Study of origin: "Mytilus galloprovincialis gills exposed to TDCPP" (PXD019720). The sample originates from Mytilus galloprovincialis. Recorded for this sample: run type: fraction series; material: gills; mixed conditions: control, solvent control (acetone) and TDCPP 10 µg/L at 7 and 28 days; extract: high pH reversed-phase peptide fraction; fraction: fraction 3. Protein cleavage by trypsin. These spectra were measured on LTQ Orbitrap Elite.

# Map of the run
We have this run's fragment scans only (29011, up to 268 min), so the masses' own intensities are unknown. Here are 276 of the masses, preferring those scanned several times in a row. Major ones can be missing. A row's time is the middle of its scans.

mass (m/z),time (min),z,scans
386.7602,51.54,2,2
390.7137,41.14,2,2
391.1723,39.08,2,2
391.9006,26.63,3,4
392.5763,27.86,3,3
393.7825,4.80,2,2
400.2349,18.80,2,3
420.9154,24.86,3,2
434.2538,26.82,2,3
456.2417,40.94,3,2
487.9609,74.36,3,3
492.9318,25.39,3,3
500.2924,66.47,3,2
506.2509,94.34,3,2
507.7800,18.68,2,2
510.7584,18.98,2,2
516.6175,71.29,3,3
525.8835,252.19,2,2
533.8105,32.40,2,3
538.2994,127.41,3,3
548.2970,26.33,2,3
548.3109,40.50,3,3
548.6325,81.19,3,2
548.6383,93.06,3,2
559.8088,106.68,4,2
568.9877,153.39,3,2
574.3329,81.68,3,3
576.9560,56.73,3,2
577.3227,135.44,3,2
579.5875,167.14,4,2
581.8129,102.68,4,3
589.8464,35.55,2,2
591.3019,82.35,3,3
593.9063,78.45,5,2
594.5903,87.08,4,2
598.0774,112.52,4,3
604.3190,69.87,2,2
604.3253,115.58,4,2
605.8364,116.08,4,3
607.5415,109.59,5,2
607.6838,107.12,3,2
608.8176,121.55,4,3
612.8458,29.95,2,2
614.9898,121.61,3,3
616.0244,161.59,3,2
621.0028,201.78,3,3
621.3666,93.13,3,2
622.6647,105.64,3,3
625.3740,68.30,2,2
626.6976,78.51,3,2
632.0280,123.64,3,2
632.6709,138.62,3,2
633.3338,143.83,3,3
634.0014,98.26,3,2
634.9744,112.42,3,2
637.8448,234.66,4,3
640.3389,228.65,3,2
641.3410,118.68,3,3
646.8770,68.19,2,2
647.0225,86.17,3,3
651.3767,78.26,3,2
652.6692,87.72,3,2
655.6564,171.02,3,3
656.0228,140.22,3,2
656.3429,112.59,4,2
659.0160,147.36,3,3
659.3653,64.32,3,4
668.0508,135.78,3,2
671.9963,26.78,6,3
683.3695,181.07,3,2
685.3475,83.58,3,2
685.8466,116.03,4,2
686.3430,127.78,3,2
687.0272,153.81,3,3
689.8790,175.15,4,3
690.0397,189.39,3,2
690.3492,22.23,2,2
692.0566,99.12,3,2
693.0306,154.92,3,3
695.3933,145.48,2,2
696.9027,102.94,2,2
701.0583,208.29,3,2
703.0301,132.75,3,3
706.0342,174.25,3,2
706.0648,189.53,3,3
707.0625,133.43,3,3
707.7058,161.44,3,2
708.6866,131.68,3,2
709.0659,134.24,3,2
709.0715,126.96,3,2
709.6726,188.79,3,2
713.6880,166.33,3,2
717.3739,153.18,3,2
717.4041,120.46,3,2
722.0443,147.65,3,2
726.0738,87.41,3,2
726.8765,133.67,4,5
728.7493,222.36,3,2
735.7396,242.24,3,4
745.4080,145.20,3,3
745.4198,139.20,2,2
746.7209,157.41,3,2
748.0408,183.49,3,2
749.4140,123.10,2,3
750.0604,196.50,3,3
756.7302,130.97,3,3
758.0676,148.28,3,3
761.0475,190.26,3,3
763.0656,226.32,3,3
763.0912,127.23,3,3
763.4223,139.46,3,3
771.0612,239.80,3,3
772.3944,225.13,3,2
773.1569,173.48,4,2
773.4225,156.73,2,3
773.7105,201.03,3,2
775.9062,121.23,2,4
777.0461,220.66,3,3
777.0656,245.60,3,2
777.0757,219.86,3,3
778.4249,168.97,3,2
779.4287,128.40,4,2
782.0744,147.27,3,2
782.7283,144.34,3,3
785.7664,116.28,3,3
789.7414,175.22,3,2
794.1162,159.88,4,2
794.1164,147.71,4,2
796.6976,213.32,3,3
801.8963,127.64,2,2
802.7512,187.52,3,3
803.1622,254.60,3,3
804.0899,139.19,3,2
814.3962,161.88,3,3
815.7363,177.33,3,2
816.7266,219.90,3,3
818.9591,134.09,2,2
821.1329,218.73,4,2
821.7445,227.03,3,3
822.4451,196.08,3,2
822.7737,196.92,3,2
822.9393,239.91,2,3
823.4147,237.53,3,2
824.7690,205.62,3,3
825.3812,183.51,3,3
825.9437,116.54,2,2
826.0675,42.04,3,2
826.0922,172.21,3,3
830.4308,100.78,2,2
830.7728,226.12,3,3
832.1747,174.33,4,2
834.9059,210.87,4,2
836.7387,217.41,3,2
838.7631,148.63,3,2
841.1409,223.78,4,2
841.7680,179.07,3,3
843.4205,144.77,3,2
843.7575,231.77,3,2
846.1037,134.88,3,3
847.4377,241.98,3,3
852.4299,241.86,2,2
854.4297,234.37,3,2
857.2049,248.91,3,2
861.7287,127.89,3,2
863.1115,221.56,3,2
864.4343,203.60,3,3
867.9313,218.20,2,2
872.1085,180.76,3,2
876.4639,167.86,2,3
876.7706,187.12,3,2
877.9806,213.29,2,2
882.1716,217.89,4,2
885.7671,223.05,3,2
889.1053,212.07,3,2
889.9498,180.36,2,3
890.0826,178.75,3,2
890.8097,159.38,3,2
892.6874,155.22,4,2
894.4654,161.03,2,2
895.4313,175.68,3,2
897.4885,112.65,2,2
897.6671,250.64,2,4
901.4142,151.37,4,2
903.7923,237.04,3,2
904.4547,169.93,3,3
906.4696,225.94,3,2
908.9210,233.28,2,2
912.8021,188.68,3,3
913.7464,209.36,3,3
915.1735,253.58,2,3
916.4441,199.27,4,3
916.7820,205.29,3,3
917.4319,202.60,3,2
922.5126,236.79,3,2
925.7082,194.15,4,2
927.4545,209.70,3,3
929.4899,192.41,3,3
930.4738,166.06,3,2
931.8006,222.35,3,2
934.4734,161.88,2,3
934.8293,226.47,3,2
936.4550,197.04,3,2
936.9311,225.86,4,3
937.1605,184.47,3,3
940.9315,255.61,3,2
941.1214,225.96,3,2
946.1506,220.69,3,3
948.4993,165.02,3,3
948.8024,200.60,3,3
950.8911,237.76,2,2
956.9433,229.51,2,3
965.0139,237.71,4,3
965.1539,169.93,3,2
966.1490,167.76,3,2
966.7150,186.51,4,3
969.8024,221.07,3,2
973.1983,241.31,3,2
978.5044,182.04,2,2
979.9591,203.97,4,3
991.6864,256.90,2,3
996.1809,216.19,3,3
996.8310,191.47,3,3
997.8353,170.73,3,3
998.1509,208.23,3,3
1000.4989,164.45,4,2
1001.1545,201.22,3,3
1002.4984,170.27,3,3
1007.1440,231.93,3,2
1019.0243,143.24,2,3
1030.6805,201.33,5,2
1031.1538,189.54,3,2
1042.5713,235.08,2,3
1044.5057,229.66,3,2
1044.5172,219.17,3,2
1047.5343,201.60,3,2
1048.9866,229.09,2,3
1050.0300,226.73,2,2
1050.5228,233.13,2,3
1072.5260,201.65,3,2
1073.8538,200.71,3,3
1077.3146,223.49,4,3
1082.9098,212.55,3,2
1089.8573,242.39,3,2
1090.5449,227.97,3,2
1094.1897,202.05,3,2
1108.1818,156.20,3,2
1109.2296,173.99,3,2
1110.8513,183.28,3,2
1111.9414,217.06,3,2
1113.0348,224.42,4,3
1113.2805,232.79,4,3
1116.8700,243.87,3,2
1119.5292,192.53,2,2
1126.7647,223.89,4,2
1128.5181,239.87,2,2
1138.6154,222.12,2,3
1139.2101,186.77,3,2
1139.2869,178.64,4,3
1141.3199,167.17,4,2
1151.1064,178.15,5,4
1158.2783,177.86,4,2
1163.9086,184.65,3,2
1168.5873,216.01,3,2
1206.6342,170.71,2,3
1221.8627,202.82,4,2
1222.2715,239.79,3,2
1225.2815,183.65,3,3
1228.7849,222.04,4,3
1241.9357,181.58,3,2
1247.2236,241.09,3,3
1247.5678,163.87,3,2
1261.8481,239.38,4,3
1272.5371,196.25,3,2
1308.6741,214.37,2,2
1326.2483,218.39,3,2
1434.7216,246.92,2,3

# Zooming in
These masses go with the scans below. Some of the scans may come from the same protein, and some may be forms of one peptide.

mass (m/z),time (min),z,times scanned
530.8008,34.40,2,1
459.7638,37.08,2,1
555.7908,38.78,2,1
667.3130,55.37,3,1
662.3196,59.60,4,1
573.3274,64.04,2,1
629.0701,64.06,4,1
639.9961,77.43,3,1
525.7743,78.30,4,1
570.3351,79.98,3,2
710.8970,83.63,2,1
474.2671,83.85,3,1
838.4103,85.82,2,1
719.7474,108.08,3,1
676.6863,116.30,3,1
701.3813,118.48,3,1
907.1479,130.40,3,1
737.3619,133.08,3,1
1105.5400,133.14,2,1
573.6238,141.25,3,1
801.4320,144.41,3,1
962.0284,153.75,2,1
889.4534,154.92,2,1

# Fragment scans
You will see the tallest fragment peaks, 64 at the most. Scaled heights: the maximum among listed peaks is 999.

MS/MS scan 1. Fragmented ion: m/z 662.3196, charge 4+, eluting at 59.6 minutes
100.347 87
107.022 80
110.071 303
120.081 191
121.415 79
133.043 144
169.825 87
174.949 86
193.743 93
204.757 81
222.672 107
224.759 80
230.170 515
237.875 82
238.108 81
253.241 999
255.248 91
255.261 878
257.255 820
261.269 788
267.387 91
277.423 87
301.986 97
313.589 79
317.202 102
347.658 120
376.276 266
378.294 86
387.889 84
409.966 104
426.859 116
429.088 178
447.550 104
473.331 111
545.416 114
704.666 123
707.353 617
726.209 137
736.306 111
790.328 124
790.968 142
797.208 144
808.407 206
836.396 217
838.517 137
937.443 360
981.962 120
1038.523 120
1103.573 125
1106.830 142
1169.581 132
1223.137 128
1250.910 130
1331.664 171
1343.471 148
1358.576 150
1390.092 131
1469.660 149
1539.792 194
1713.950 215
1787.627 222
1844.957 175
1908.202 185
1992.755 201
First choice: [TMT6plex]-SQFDETC[Carbamidomethyl]M[Oxidation]NHEK[TMT6plex]EC[Carbamidomethyl]K[TMT6plex], probability 90%
Ions assigned: imm H = 110.071, imm F = 120.081, imm C(cam) = 133.043, tag ion = 230.170, b1 = 317.202, y1 = 376.276, b4 = 707.353, a5 = 808.407, b5 = 836.396, b6 = 937.443

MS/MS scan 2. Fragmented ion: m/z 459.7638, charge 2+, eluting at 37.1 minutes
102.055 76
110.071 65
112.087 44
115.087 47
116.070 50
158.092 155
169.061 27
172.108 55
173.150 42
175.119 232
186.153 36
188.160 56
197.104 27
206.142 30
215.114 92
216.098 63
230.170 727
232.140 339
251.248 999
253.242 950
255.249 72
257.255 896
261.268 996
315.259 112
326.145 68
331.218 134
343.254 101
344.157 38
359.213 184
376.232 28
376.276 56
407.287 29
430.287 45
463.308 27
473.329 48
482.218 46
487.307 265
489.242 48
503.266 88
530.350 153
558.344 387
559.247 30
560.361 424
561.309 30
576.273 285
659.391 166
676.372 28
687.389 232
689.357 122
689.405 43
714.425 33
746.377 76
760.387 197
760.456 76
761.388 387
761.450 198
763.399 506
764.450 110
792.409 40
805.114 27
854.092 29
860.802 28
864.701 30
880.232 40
First choice: [TMT6plex]-LSGAEGR, probability 80% or another sequence or form, probability 20%
Ions assigned: imm E = 102.055, imm R-NH3 = 112.087, y1-NH3 = 158.092, y1 = 175.119, y2-NH3 = 215.114, SGA internal = 216.098, tag ion = 230.170, y2 = 232.140, a1 = 315.259, b1 = 343.254, y3-NH3 = 344.157, b2 = 430.287, b3 = 487.307, y5 = 489.242, a4 = 530.350, b4 = 558.344, y6-NH3 = 559.247, y6 = 576.273, a5 = 659.391, b5 = 687.389

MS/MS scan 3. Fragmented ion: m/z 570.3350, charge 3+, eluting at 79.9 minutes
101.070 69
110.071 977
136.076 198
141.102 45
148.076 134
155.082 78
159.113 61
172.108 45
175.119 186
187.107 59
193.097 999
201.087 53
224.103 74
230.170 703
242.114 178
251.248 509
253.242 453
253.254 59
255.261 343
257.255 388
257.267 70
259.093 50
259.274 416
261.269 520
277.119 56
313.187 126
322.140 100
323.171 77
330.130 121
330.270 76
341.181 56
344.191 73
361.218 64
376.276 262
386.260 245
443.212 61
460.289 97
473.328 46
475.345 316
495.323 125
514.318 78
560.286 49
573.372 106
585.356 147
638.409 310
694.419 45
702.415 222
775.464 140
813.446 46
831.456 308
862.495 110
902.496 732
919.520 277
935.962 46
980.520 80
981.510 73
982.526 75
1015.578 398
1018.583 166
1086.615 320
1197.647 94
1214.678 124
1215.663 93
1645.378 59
First choice: HK[TMT6plex]QALAEELVSVR, probability 99%
Ions assigned: imm Q = 101.070, imm H = 110.071, y3-H2O 2+ = 172.108, y1 = 175.119, tag ion = 230.170, QAL internal = 313.187, AEE internal = 330.130, y3-NH3 = 344.191, y3 = 361.218, LAEE internal = 443.212, y4 = 460.289, b2 = 495.323, y5 = 573.372, b4 = 694.419, y6 = 702.415, y7-H2O = 813.446, y7 = 831.456, y8 = 902.496, y9 = 1015.578, y10 = 1086.615, y11-NH3 = 1197.647, y11 = 1214.678

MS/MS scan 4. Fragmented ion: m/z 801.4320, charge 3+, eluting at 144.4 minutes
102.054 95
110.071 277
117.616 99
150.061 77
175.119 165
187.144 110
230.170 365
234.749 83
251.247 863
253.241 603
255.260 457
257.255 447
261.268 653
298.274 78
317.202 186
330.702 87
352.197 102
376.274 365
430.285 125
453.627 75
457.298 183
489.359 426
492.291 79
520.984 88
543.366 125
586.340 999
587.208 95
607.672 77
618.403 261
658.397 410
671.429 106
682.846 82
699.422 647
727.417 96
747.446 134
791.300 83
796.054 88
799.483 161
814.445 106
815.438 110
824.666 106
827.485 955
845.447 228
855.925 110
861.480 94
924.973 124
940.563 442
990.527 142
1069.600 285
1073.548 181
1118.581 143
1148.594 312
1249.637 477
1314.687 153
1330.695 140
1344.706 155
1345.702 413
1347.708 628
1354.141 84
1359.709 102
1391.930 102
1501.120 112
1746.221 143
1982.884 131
First choice: [TMT6plex]-NLEIQLENTGAENEELK[TMT6plex], probability 99%
Ions assigned: imm E = 102.054, tag ion = 230.170, y1 = 376.274, b2 = 457.298, y2 = 489.359, b3 = 586.340, y3 = 618.403, a4 = 671.429, b4 = 699.422, y4 = 747.446, a5 = 799.483, b5 = 827.485, y5 = 861.480, b6 = 940.563, y6 = 990.527, b7 = 1069.600, y8 = 1118.581

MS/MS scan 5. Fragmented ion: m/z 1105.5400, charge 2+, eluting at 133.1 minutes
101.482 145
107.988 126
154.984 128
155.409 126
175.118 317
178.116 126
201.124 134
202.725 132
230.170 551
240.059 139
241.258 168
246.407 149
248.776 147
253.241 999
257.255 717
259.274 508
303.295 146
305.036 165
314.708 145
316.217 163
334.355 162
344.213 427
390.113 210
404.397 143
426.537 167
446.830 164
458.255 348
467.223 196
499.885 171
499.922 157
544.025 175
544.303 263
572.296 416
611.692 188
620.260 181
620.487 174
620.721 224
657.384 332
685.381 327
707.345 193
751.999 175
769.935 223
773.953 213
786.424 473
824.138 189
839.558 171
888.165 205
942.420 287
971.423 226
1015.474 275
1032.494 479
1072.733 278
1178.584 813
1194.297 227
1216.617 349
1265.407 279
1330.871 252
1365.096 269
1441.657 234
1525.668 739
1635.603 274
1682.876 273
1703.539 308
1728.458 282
First choice: [TMT6plex]-NNNLTMDLANANVEYER, probability 99%
Ions assigned: y1 = 175.118, tag ion = 230.170, a1 = 316.217, b1 = 344.213, b2 = 458.255, y3 = 467.223, a3 = 544.303, b3 = 572.296, a4 = 657.384, b4 = 685.381, b5 = 786.424, b7-NH3 = 1015.474, b7 = 1032.494, y10 = 1178.584, b9 = 1216.617

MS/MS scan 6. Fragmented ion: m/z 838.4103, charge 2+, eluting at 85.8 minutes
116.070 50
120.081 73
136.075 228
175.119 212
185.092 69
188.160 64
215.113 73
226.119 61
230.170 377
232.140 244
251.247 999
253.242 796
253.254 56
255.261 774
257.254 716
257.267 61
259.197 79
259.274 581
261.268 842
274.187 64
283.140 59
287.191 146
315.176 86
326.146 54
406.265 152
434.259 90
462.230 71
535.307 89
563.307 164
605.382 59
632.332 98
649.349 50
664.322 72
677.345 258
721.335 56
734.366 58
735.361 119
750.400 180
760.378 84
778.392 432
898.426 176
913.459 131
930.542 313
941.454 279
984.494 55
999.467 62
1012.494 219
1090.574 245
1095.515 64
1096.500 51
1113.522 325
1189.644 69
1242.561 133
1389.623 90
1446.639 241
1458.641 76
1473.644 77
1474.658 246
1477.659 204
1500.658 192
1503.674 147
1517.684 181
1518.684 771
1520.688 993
First choice: [TMT6plex]-GFENTYATTTEGR, probability 99%
Ions assigned: imm F = 120.081, imm Y = 136.075, y1 = 175.119, y2-NH3 = 215.113, tag ion = 230.170, y2 = 232.140, a1 = 259.197, b1 = 287.191, a2 = 406.265, b2 = 434.259, y4 = 462.230, a3 = 535.307, b3 = 563.307, a4 = 649.349, y6 = 664.322, b4 = 677.345, y7 = 735.361, a5 = 750.400, b5-H2O = 760.378, b5 = 778.392, y8 = 898.426, a6 = 913.459, b6 = 941.454, a7 = 984.494, y9 = 999.467, b7 = 1012.494, y11 = 1242.561, y12 = 1389.623

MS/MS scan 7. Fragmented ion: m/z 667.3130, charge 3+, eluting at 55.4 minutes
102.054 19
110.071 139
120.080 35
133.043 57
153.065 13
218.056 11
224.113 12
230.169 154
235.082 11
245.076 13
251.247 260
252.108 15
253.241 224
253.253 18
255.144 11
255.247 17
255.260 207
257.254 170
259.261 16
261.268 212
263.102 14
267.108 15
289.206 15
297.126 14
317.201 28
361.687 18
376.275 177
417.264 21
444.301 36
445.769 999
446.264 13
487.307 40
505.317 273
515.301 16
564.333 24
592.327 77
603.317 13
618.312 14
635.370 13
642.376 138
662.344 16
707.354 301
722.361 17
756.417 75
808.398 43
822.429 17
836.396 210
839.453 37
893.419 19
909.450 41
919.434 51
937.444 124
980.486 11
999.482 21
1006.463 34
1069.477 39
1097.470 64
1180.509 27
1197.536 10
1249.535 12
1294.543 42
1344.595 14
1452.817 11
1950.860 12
Relative to scan 1, the neutral mass is about 646.33 Da lighter. Recurring here: that scan's b1, b4, b5, b6 and y1.
First choice: [TMT6plex]-SQFDETC[Carbamidomethyl]M[Oxidation]NHEK[TMT6plex], probability 99%
Ions assigned: imm E = 102.054, imm H = 110.071, imm F = 120.080, imm C(cam) = 133.043, tag ion = 230.169, a1 = 289.206, b1 = 317.201, y1 = 376.275, a2 = 417.264, y2-H2O = 487.307, y2 = 505.317, a3 = 564.333, b3 = 592.327, y3 = 642.376, b4 = 707.354, y4 = 756.417, a5 = 808.398, b5 = 836.396, y5-CH4SO = 839.453, a6 = 909.450, b6-H2O = 919.434, b6 = 937.444, y6-CH4SO = 999.482, a7 = 1069.477, b7 = 1097.470, b8-CH4SO = 1180.509, y9-CH4SO = 1344.595

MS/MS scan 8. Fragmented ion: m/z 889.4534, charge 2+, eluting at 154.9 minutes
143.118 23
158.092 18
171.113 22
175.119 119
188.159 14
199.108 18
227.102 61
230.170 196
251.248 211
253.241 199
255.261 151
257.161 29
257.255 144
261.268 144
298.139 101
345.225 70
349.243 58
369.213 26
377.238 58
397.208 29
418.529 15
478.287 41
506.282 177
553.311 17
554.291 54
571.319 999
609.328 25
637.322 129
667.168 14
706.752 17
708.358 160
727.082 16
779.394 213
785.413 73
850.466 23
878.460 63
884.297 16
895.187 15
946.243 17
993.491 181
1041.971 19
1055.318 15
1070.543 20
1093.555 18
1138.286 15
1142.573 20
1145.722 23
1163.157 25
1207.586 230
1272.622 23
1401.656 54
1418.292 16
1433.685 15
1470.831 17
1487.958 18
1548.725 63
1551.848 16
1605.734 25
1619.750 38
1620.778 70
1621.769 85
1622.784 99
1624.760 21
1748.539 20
First choice: [TMT6plex]-FEMAAVDVDPEAVR, probability 99%
Ions assigned: AV-CO internal = 143.118, y1-NH3 = 158.092, AV internal = 171.113, y1 = 175.119, PE-CO internal = 199.108, PE internal = 227.102, tag ion = 230.170, y2-NH3 = 257.161, PEA internal = 298.139, y3 = 345.225, a1 = 349.243, b1 = 377.238, PEAV internal = 397.208, a2 = 478.287, b2 = 506.282, y5-H2O = 553.311, y5-NH3 = 554.291, y5 = 571.319, a3 = 609.328, b3 = 637.322, b4 = 708.358, b5 = 779.394, y7 = 785.413, a6 = 850.466, b6 = 878.460, b7 = 993.491, y10 = 1070.543, b9 = 1207.586, y12 = 1272.622, y13 = 1401.656, b11 = 1433.685

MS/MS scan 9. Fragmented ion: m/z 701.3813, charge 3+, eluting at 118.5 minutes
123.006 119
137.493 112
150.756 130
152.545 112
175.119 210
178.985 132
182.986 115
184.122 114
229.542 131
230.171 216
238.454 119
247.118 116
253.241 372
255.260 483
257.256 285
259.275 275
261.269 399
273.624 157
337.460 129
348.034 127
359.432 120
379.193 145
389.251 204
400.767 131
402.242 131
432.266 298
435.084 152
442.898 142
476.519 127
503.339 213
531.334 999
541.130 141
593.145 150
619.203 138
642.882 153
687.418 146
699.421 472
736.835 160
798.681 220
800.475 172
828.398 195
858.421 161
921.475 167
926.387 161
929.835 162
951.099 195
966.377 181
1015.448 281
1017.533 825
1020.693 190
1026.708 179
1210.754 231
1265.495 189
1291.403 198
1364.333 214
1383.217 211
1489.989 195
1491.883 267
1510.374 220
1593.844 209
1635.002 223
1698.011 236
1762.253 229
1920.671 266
First choice: [TMT6plex]-TTVPATN[Deamidated]GINTDQAVTLR, probability 65% or another sequence or form, probability 35%
Ions assigned: y1 = 175.119, tag ion = 230.171, y3 = 389.251, b2 = 432.266, a3 = 503.339, b3 = 531.334, y6 = 687.418, b5 = 699.421, b6 = 800.475, y9 = 1017.533

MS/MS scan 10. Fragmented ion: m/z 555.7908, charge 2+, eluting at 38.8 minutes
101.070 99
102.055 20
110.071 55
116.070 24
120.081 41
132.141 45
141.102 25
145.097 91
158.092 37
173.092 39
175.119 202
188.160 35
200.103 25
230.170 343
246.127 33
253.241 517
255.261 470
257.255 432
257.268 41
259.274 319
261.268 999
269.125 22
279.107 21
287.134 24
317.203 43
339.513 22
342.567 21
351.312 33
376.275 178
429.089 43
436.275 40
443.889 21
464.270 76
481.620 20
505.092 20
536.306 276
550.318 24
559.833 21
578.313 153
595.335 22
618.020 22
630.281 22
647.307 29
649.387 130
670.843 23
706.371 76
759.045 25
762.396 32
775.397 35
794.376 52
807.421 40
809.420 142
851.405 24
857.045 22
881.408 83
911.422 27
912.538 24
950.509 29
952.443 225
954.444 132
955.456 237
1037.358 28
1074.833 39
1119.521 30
First choice: [TMT6plex]-SFNQTER, probability 90%
Ions assigned: imm Q = 101.070, imm E = 102.055, imm F = 120.081, y1-NH3 = 158.092, y1 = 175.119, tag ion = 230.170, y2-NH3 = 287.134, b1 = 317.203, a2 = 436.275, b2 = 464.270, a3 = 550.318, b3 = 578.313, y5-NH3 = 630.281, y5 = 647.307, b4 = 706.371, y6 = 794.376, b5 = 807.421

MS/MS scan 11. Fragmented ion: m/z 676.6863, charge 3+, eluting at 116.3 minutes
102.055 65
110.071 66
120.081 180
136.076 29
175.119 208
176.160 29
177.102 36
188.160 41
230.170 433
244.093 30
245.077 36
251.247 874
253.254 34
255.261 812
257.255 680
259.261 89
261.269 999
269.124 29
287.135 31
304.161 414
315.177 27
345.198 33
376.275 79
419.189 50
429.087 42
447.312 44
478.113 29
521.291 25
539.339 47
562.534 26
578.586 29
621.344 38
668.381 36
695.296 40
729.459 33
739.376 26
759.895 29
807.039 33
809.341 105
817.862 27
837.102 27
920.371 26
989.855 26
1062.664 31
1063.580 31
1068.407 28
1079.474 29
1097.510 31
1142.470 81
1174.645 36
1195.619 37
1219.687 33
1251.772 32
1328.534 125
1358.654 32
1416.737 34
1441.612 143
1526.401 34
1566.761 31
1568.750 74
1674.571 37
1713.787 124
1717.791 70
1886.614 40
First choice: [TMT6plex]-K[TMT6plex]LGEGFENFEDER, probability 99%
Ions assigned: imm E = 102.055, imm F = 120.081, y1 = 175.119, tag ion = 230.170, GEG internal = 244.093, y2-NH3 = 287.135, y2 = 304.161, y3 = 419.189, y5 = 695.296, y6 = 809.341, y7-H2O = 920.371, y9 = 1142.470, y11 = 1328.534, y12 = 1441.612

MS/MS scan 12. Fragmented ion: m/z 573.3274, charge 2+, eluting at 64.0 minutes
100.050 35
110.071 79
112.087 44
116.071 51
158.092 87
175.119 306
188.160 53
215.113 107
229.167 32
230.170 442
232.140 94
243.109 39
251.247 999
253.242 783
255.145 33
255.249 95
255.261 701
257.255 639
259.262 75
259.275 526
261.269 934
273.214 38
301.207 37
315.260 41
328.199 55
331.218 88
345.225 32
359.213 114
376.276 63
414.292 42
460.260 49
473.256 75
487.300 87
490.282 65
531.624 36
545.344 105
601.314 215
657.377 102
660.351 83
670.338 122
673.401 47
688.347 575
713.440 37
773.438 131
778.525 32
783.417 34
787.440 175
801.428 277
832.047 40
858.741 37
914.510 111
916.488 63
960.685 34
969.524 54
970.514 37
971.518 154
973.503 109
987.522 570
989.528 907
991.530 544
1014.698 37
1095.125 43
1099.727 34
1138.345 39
First choice: [TMT6plex]-ENQSILGR, probability 99%
Ions assigned: imm R-NH3 = 112.087, y1-NH3 = 158.092, y1 = 175.119, y2-NH3 = 215.113, tag ion = 230.170, y2 = 232.140, y3-NH3 = 328.199, a1 = 331.218, y3 = 345.225, b1 = 359.213, b2 = 473.256, y5 = 545.344, b3 = 601.314, a4 = 660.351, b4-H2O = 670.338, y6 = 673.401, b4 = 688.347, a5 = 773.438, b5-H2O = 783.417, y7 = 787.440, b5 = 801.428, b6 = 914.510

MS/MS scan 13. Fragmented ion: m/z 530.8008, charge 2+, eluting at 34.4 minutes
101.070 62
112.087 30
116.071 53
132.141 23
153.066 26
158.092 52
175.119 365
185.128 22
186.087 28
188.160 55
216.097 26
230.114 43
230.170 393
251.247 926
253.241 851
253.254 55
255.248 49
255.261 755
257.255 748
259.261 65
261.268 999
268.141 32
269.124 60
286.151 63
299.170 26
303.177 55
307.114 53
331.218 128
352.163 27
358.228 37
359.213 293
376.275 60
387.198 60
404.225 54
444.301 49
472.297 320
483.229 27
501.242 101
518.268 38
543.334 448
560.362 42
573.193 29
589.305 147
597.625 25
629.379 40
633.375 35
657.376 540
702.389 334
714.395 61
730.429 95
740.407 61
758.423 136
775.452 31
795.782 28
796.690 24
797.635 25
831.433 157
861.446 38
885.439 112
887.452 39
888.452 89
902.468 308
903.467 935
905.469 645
First choice: [TMT6plex]-ELANTQR, probability 99%
Ions assigned: imm Q = 101.070, imm R-NH3 = 112.087, y1-NH3 = 158.092, y1 = 175.119, tag ion = 230.170, y2-NH3 = 286.151, LAN internal = 299.170, y2 = 303.177, a1 = 331.218, b1 = 359.213, y3-NH3 = 387.198, y3 = 404.225, a2 = 444.301, b2 = 472.297, y4-NH3 = 501.242, y4 = 518.268, b3 = 543.334, y5 = 589.305, a4 = 629.379, b4 = 657.376, y6 = 702.389, a5 = 730.429, b5-H2O = 740.407, b5 = 758.423

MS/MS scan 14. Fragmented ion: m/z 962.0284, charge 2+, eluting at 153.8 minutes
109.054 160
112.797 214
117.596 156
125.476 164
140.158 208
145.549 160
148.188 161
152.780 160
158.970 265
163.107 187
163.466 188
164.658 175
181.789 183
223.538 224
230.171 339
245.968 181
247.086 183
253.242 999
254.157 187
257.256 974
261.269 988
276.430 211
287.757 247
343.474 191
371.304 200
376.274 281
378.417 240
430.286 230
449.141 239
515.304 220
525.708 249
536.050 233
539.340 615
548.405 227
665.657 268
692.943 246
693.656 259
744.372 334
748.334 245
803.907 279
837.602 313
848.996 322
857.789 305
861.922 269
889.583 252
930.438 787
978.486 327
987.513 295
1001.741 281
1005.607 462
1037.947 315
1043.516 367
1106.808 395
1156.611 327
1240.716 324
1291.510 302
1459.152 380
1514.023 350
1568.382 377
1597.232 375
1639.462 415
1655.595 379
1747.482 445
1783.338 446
First choice: [TMT6plex]-EVGGGDADILIDYK[TMT6plex], probability 99%
Ions assigned: tag ion = 230.171, y1 = 376.274, a2 = 430.286, b3 = 515.304, y2 = 539.340, b6 = 744.372, b8 = 930.438, b9 = 1043.516, b10 = 1156.611

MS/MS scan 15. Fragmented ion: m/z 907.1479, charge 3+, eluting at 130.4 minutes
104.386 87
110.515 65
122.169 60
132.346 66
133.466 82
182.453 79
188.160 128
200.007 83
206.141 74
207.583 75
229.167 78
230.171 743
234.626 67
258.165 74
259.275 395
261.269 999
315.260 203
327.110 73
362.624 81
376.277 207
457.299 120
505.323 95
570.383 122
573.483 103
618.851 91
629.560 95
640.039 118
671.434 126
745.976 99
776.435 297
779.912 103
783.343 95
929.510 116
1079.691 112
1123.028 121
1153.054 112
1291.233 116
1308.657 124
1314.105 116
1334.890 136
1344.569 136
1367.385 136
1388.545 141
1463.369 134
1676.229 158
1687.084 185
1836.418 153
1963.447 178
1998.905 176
First choice: [TMT6plex]-LGGLETESEYK[TMT6plex]YDGVDEK[TMT6plex], probability 90%
Ions assigned: tag ion = 230.171, a1 = 315.260, y1 = 376.277, b3 = 457.299, y2 = 505.323, b4 = 570.383, y5 = 776.435, b7 = 929.510, b10 = 1308.657

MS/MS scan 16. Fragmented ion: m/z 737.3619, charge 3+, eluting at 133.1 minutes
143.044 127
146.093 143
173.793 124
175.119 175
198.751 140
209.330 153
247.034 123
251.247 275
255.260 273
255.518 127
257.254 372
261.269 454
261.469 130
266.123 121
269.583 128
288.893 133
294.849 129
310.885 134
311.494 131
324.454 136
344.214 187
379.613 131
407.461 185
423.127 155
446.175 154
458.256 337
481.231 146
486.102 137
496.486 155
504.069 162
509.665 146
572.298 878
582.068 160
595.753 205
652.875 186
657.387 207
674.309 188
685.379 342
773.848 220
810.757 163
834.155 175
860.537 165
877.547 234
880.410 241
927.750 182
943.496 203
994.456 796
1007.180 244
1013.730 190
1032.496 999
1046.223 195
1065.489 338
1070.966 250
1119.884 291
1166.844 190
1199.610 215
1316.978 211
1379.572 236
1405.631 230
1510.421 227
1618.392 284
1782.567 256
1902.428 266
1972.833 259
Same neutral mass as scan 5, in a different charge state and at about the same time. Shared peaks include that scan's b1, b2, b3, b4, b7 and y1.
First choice: [TMT6plex]-NNNLTMDLANANVEYER, probability 99%
Ions assigned: y1 = 175.119, b1 = 344.214, b2 = 458.256, b3 = 572.298, a4 = 657.387, b4 = 685.379, y7 = 880.410, y8 = 994.456, b7 = 1032.496, y9 = 1065.489

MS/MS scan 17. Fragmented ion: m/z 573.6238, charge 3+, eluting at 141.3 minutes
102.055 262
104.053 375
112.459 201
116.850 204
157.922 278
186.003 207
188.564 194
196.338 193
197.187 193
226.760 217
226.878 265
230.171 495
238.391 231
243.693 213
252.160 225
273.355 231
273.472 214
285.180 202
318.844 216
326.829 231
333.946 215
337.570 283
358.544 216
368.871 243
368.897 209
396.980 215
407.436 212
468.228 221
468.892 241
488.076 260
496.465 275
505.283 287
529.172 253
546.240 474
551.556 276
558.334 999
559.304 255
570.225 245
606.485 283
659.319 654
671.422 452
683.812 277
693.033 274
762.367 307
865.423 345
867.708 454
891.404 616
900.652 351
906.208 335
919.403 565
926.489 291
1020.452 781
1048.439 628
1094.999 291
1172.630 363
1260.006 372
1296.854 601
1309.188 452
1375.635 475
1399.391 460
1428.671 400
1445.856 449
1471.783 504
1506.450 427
First choice: MREELMEELAALQR, probability 80% or another sequence or form, probability 20%
Ions assigned: imm E = 102.055, imm M = 104.053, b4 = 546.240, y5 = 558.334, b5 = 659.319, y6 = 671.422, a7 = 891.404, b7 = 919.403, a8 = 1020.452, b8 = 1048.439

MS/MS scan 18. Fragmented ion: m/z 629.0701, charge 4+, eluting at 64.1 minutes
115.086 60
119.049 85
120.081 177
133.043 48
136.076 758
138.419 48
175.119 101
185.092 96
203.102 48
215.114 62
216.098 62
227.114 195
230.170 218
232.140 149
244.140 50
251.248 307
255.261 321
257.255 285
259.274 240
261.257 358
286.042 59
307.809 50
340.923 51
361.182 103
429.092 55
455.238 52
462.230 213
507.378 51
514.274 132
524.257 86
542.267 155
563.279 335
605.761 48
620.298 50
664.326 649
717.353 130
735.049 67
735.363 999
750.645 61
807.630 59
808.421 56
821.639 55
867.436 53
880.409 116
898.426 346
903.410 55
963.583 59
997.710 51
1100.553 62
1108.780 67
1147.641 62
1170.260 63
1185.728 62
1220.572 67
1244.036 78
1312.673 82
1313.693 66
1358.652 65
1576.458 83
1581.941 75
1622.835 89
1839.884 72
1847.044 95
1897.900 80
Compared with scan 6, the neutral mass is about 837.45 Da heavier. The peaks in common include scan 6's y1, y2, y4, y6, y7 and y8.
First choice: SRPNSPAK[TMT6plex]GFENTYATTTEGR, probability 99%
Ions assigned: imm F = 120.081, imm Y = 136.076, y1 = 175.119, SP internal = 185.092, TT internal = 203.102, y2-NH3 = 215.114, NT internal = 216.098, b2-NH3 = 227.114, tag ion = 230.170, y2 = 232.140, b2 = 244.140, y3 = 361.182, b4 = 455.238, y4 = 462.230, a5 = 514.274, b5-H2O = 524.257, b5 = 542.267, y5 = 563.279, y6 = 664.326, y7-H2O = 717.353, y7 = 735.363, b13 2+ = 808.421, y8-H2O = 880.409, y8 = 898.426

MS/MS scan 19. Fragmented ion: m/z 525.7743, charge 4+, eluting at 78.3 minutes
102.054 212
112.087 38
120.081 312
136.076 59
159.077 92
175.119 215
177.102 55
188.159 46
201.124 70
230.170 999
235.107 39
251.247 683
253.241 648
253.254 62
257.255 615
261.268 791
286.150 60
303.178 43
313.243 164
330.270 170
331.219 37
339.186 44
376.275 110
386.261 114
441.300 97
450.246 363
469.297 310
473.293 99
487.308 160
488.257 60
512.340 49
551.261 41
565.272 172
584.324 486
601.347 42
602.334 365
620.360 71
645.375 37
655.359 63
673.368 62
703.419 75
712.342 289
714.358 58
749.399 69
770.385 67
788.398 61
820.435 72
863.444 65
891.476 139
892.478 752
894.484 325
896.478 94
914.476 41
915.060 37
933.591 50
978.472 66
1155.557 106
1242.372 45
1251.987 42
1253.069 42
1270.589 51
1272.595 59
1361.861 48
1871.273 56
First choice: EK[TMT6plex]DADNEK[TMT6plex]FDFQR, probability 99%
Ions assigned: a1 = 102.054, imm R-NH3 = 112.087, imm F = 120.081, y1 = 175.119, tag ion = 230.170, y2-NH3 = 286.150, y2 = 303.178, y3 = 450.246, b2-H2O = 469.297, b2 = 487.308, y4 = 565.272, b3-H2O = 584.324, NEK[TMT6plex] internal = 601.347, b3 = 602.334, K[TMT6plex]FD internal = 620.360, a4 = 645.375, b4-H2O = 655.359, b4 = 673.368, y5 = 712.342, y9 2+ = 714.358, EK[TMT6plex]FD internal = 749.399, b5-H2O = 770.385, b5 = 788.398

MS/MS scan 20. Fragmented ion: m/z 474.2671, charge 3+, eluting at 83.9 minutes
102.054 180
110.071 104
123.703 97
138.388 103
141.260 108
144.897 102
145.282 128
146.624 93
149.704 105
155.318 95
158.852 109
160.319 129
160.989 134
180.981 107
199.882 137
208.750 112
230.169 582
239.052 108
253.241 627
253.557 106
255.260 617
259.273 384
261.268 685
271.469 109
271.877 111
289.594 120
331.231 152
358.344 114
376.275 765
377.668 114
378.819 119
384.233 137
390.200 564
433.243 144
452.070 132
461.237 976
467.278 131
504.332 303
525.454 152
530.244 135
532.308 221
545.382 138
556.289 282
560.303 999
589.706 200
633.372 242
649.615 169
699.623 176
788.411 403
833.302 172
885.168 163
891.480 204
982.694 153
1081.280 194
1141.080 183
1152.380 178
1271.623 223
First choice: [TMT6plex]-C[Carbamidomethyl]AVLDEQK[TMT6plex], probability 98%
Ions assigned: imm E = 102.054, tag ion = 230.169, y1 = 376.275, b1 = 390.200, a2 = 433.243, b2 = 461.237, y2 = 504.332, a3 = 532.308, b3 = 560.303, y3 = 633.372, b5 = 788.411

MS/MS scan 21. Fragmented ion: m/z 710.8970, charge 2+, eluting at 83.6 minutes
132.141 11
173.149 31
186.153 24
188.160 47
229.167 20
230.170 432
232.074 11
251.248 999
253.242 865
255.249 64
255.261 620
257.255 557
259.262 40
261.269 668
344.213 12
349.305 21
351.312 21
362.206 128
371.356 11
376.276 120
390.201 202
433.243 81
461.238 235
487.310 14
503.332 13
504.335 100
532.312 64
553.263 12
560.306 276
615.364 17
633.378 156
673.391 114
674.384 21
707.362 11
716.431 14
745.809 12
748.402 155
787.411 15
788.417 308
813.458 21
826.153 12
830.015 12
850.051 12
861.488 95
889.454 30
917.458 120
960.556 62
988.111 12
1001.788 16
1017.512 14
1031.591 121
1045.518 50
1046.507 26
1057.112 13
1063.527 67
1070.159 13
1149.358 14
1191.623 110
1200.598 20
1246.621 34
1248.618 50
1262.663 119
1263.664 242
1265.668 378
Same neutral mass as scan 20, at another charge and at about the same time. Shared peaks include scan 20's b1, b2, b3, b5, y1, y2 and y3.
First choice: [TMT6plex]-C[Carbamidomethyl]AVLDEQK[TMT6plex], probability 99%
Ions assigned: tag ion = 230.170, a1 = 362.206, y1 = 376.276, b1 = 390.201, a2 = 433.243, b2 = 461.238, y2-NH3 = 487.310, y2 = 504.335, a3 = 532.312, b3 = 560.306, y3-H2O = 615.364, y3 = 633.378, b4 = 673.391, y4 = 748.402, b5 = 788.417, y5 = 861.488, b6 = 917.458, y6 = 960.556, y7 = 1031.591, b7 = 1045.518

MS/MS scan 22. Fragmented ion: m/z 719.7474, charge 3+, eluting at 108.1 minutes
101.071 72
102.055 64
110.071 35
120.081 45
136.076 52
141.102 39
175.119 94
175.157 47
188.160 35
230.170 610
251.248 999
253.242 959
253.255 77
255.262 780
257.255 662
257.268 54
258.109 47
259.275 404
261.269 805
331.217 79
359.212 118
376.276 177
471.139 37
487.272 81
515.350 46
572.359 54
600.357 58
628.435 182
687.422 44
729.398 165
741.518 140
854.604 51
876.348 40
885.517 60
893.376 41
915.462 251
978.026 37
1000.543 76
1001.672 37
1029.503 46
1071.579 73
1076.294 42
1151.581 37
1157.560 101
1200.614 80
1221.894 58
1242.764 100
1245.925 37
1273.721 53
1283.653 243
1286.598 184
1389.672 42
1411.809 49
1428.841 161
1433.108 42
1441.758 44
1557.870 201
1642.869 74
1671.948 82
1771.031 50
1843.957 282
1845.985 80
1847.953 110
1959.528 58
First choice: [TMT6plex]-EQLEGENQELIIRK[TMT6plex], probability 99%
Ions assigned: imm Q = 101.071, imm E = 102.055, tag ion = 230.170, a1 = 331.217, b1 = 359.212, y1 = 376.276, b2 = 487.272, y2-NH3 = 515.350, a3 = 572.359, b3 = 600.357, y3-NH3 = 628.435, b4 = 729.398, y4-NH3 = 741.518, y5-NH3 = 854.604, b6 = 915.462, b7 = 1029.503, b8 = 1157.560, y8 = 1242.764, b9 = 1286.598, y10-NH3 = 1411.809, y10 = 1428.841, y11 = 1557.870

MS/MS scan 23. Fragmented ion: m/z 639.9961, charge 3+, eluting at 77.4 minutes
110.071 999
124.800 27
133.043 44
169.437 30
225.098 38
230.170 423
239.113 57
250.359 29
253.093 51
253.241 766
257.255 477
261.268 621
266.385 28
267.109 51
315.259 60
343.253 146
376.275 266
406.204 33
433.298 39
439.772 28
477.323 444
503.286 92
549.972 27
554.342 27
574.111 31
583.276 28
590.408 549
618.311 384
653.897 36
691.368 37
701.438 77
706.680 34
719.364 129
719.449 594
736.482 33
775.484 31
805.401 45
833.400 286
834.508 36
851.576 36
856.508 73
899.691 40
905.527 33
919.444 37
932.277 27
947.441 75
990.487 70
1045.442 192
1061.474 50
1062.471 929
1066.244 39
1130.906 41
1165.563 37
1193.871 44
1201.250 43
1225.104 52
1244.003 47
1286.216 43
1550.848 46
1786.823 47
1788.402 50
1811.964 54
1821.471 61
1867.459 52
First choice: [TMT6plex]-LC[Carbamidomethyl]DTNNDHELTK[TMT6plex], probability 99%
Ions assigned: imm H = 110.071, imm C(cam) = 133.043, DH-CO internal = 225.098, tag ion = 230.170, HE-CO internal = 239.113, DH internal = 253.093, HE internal = 267.109, a1 = 315.259, b1 = 343.253, y1 = 376.275, y2 = 477.323, b2 = 503.286, y3 = 590.408, b3 = 618.311, a4 = 691.368, y4-H2O = 701.438, b4 = 719.364, y4 = 719.449, a5 = 805.401, b5 = 833.400, y5 = 856.508, a6 = 919.444, b6 = 947.441, b7-NH3 = 1045.442, b7 = 1062.471

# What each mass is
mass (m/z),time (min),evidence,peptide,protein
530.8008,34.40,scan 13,[TMT6plex]-ELANTQR,Rootletin (A0A8B6DTX0)
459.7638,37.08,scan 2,[TMT6plex]-LSGAEGR (uncertain),"Rootletin (A0A8B6DTX0), if the peptide is right"
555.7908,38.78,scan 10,[TMT6plex]-SFNQTER,Caspase family p20 domain-containing protein (A0A8B6H770)
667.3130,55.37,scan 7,[TMT6plex]-SQFDETC[Carbamidomethyl]M[Oxidation]NHEK[TMT6plex],Rootletin (A0A8B6DTX0)
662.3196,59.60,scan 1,[TMT6plex]-SQFDETC[Carbamidomethyl]M[Oxidation]NHEK[TMT6plex]EC[Carbamidomethyl]K[TMT6plex],Rootletin (A0A8B6DTX0)
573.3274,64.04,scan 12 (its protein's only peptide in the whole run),[TMT6plex]-ENQSILGR,Cilia- and flagella-associated protein 97 (A0A8B6G465) (rests on one peptide)
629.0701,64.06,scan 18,SRPNSPAK[TMT6plex]GFENTYATTTEGR,Rootletin (A0A8B6DTX0)
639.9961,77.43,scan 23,[TMT6plex]-LC[Carbamidomethyl]DTNNDHELTK[TMT6plex],Fibrinogen C-terminal domain-containing protein (A0A8B6CPQ5)
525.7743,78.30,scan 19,EK[TMT6plex]DADNEK[TMT6plex]FDFQR,Rootletin (A0A8B6DTX0)
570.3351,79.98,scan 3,HK[TMT6plex]QALAEELVSVR,Rootletin (A0A8B6DTX0)
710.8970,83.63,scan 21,[TMT6plex]-C[Carbamidomethyl]AVLDEQK[TMT6plex],Rootletin (A0A8B6DTX0)
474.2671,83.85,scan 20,[TMT6plex]-C[Carbamidomethyl]AVLDEQK[TMT6plex],Rootletin (A0A8B6DTX0)
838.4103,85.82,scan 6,[TMT6plex]-GFENTYATTTEGR,Rootletin (A0A8B6DTX0)
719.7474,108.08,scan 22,[TMT6plex]-EQLEGENQELIIRK[TMT6plex],Rootletin (A0A8B6DTX0)
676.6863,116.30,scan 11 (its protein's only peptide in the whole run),[TMT6plex]-K[TMT6plex]LGEGFENFEDER,Intraflagellar transport protein 43 (A0A8B6H4N7) (rests on one peptide)
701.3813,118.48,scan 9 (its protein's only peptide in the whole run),[TMT6plex]-TTVPATN[Deamidated]GINTDQAVTLR (uncertain),"Protein TBATA (A0A8B6BVV3), if the peptide is right (rests on one peptide)"
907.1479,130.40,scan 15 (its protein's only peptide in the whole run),[TMT6plex]-LGGLETESEYK[TMT6plex]YDGVDEK[TMT6plex],Cathepsin F (A0A8B6GN74) (rests on one peptide)
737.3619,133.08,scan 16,[TMT6plex]-NNNLTMDLANANVEYER,Rootletin (A0A8B6DTX0)
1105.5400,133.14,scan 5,[TMT6plex]-NNNLTMDLANANVEYER,Rootletin (A0A8B6DTX0)
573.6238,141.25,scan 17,MREELMEELAALQR (uncertain),"Rootletin (A0A8B6DTX0), if the peptide is right"
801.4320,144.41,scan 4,[TMT6plex]-NLEIQLENTGAENEELK[TMT6plex],Rootletin (A0A8B6DTX0)
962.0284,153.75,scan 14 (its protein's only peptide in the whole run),[TMT6plex]-EVGGGDADILIDYK[TMT6plex],Peptidase metallopeptidase domain-containing protein (A0A8B6D8S4) (rests on one peptide)
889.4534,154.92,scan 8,[TMT6plex]-FEMAAVDVDPEAVR,Rootletin (A0A8B6DTX0)

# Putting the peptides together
- Scans 1, 3, 4, 5, 6, 7, 8, 13, 16, 18, 19, 20, 21 and 22: 12 peptides of Rootletin (MGAL_10B030738, A0A8B6DTX0). These scans cover residues 881-893, 967-980, 993-1005, 1117-1133, 1161-1175, 1286-1293, 1383-1389, 1425-1441, 1506-1526 and 1555-1568 of its 1630 residues. Scans 2 and 17 may belong here too.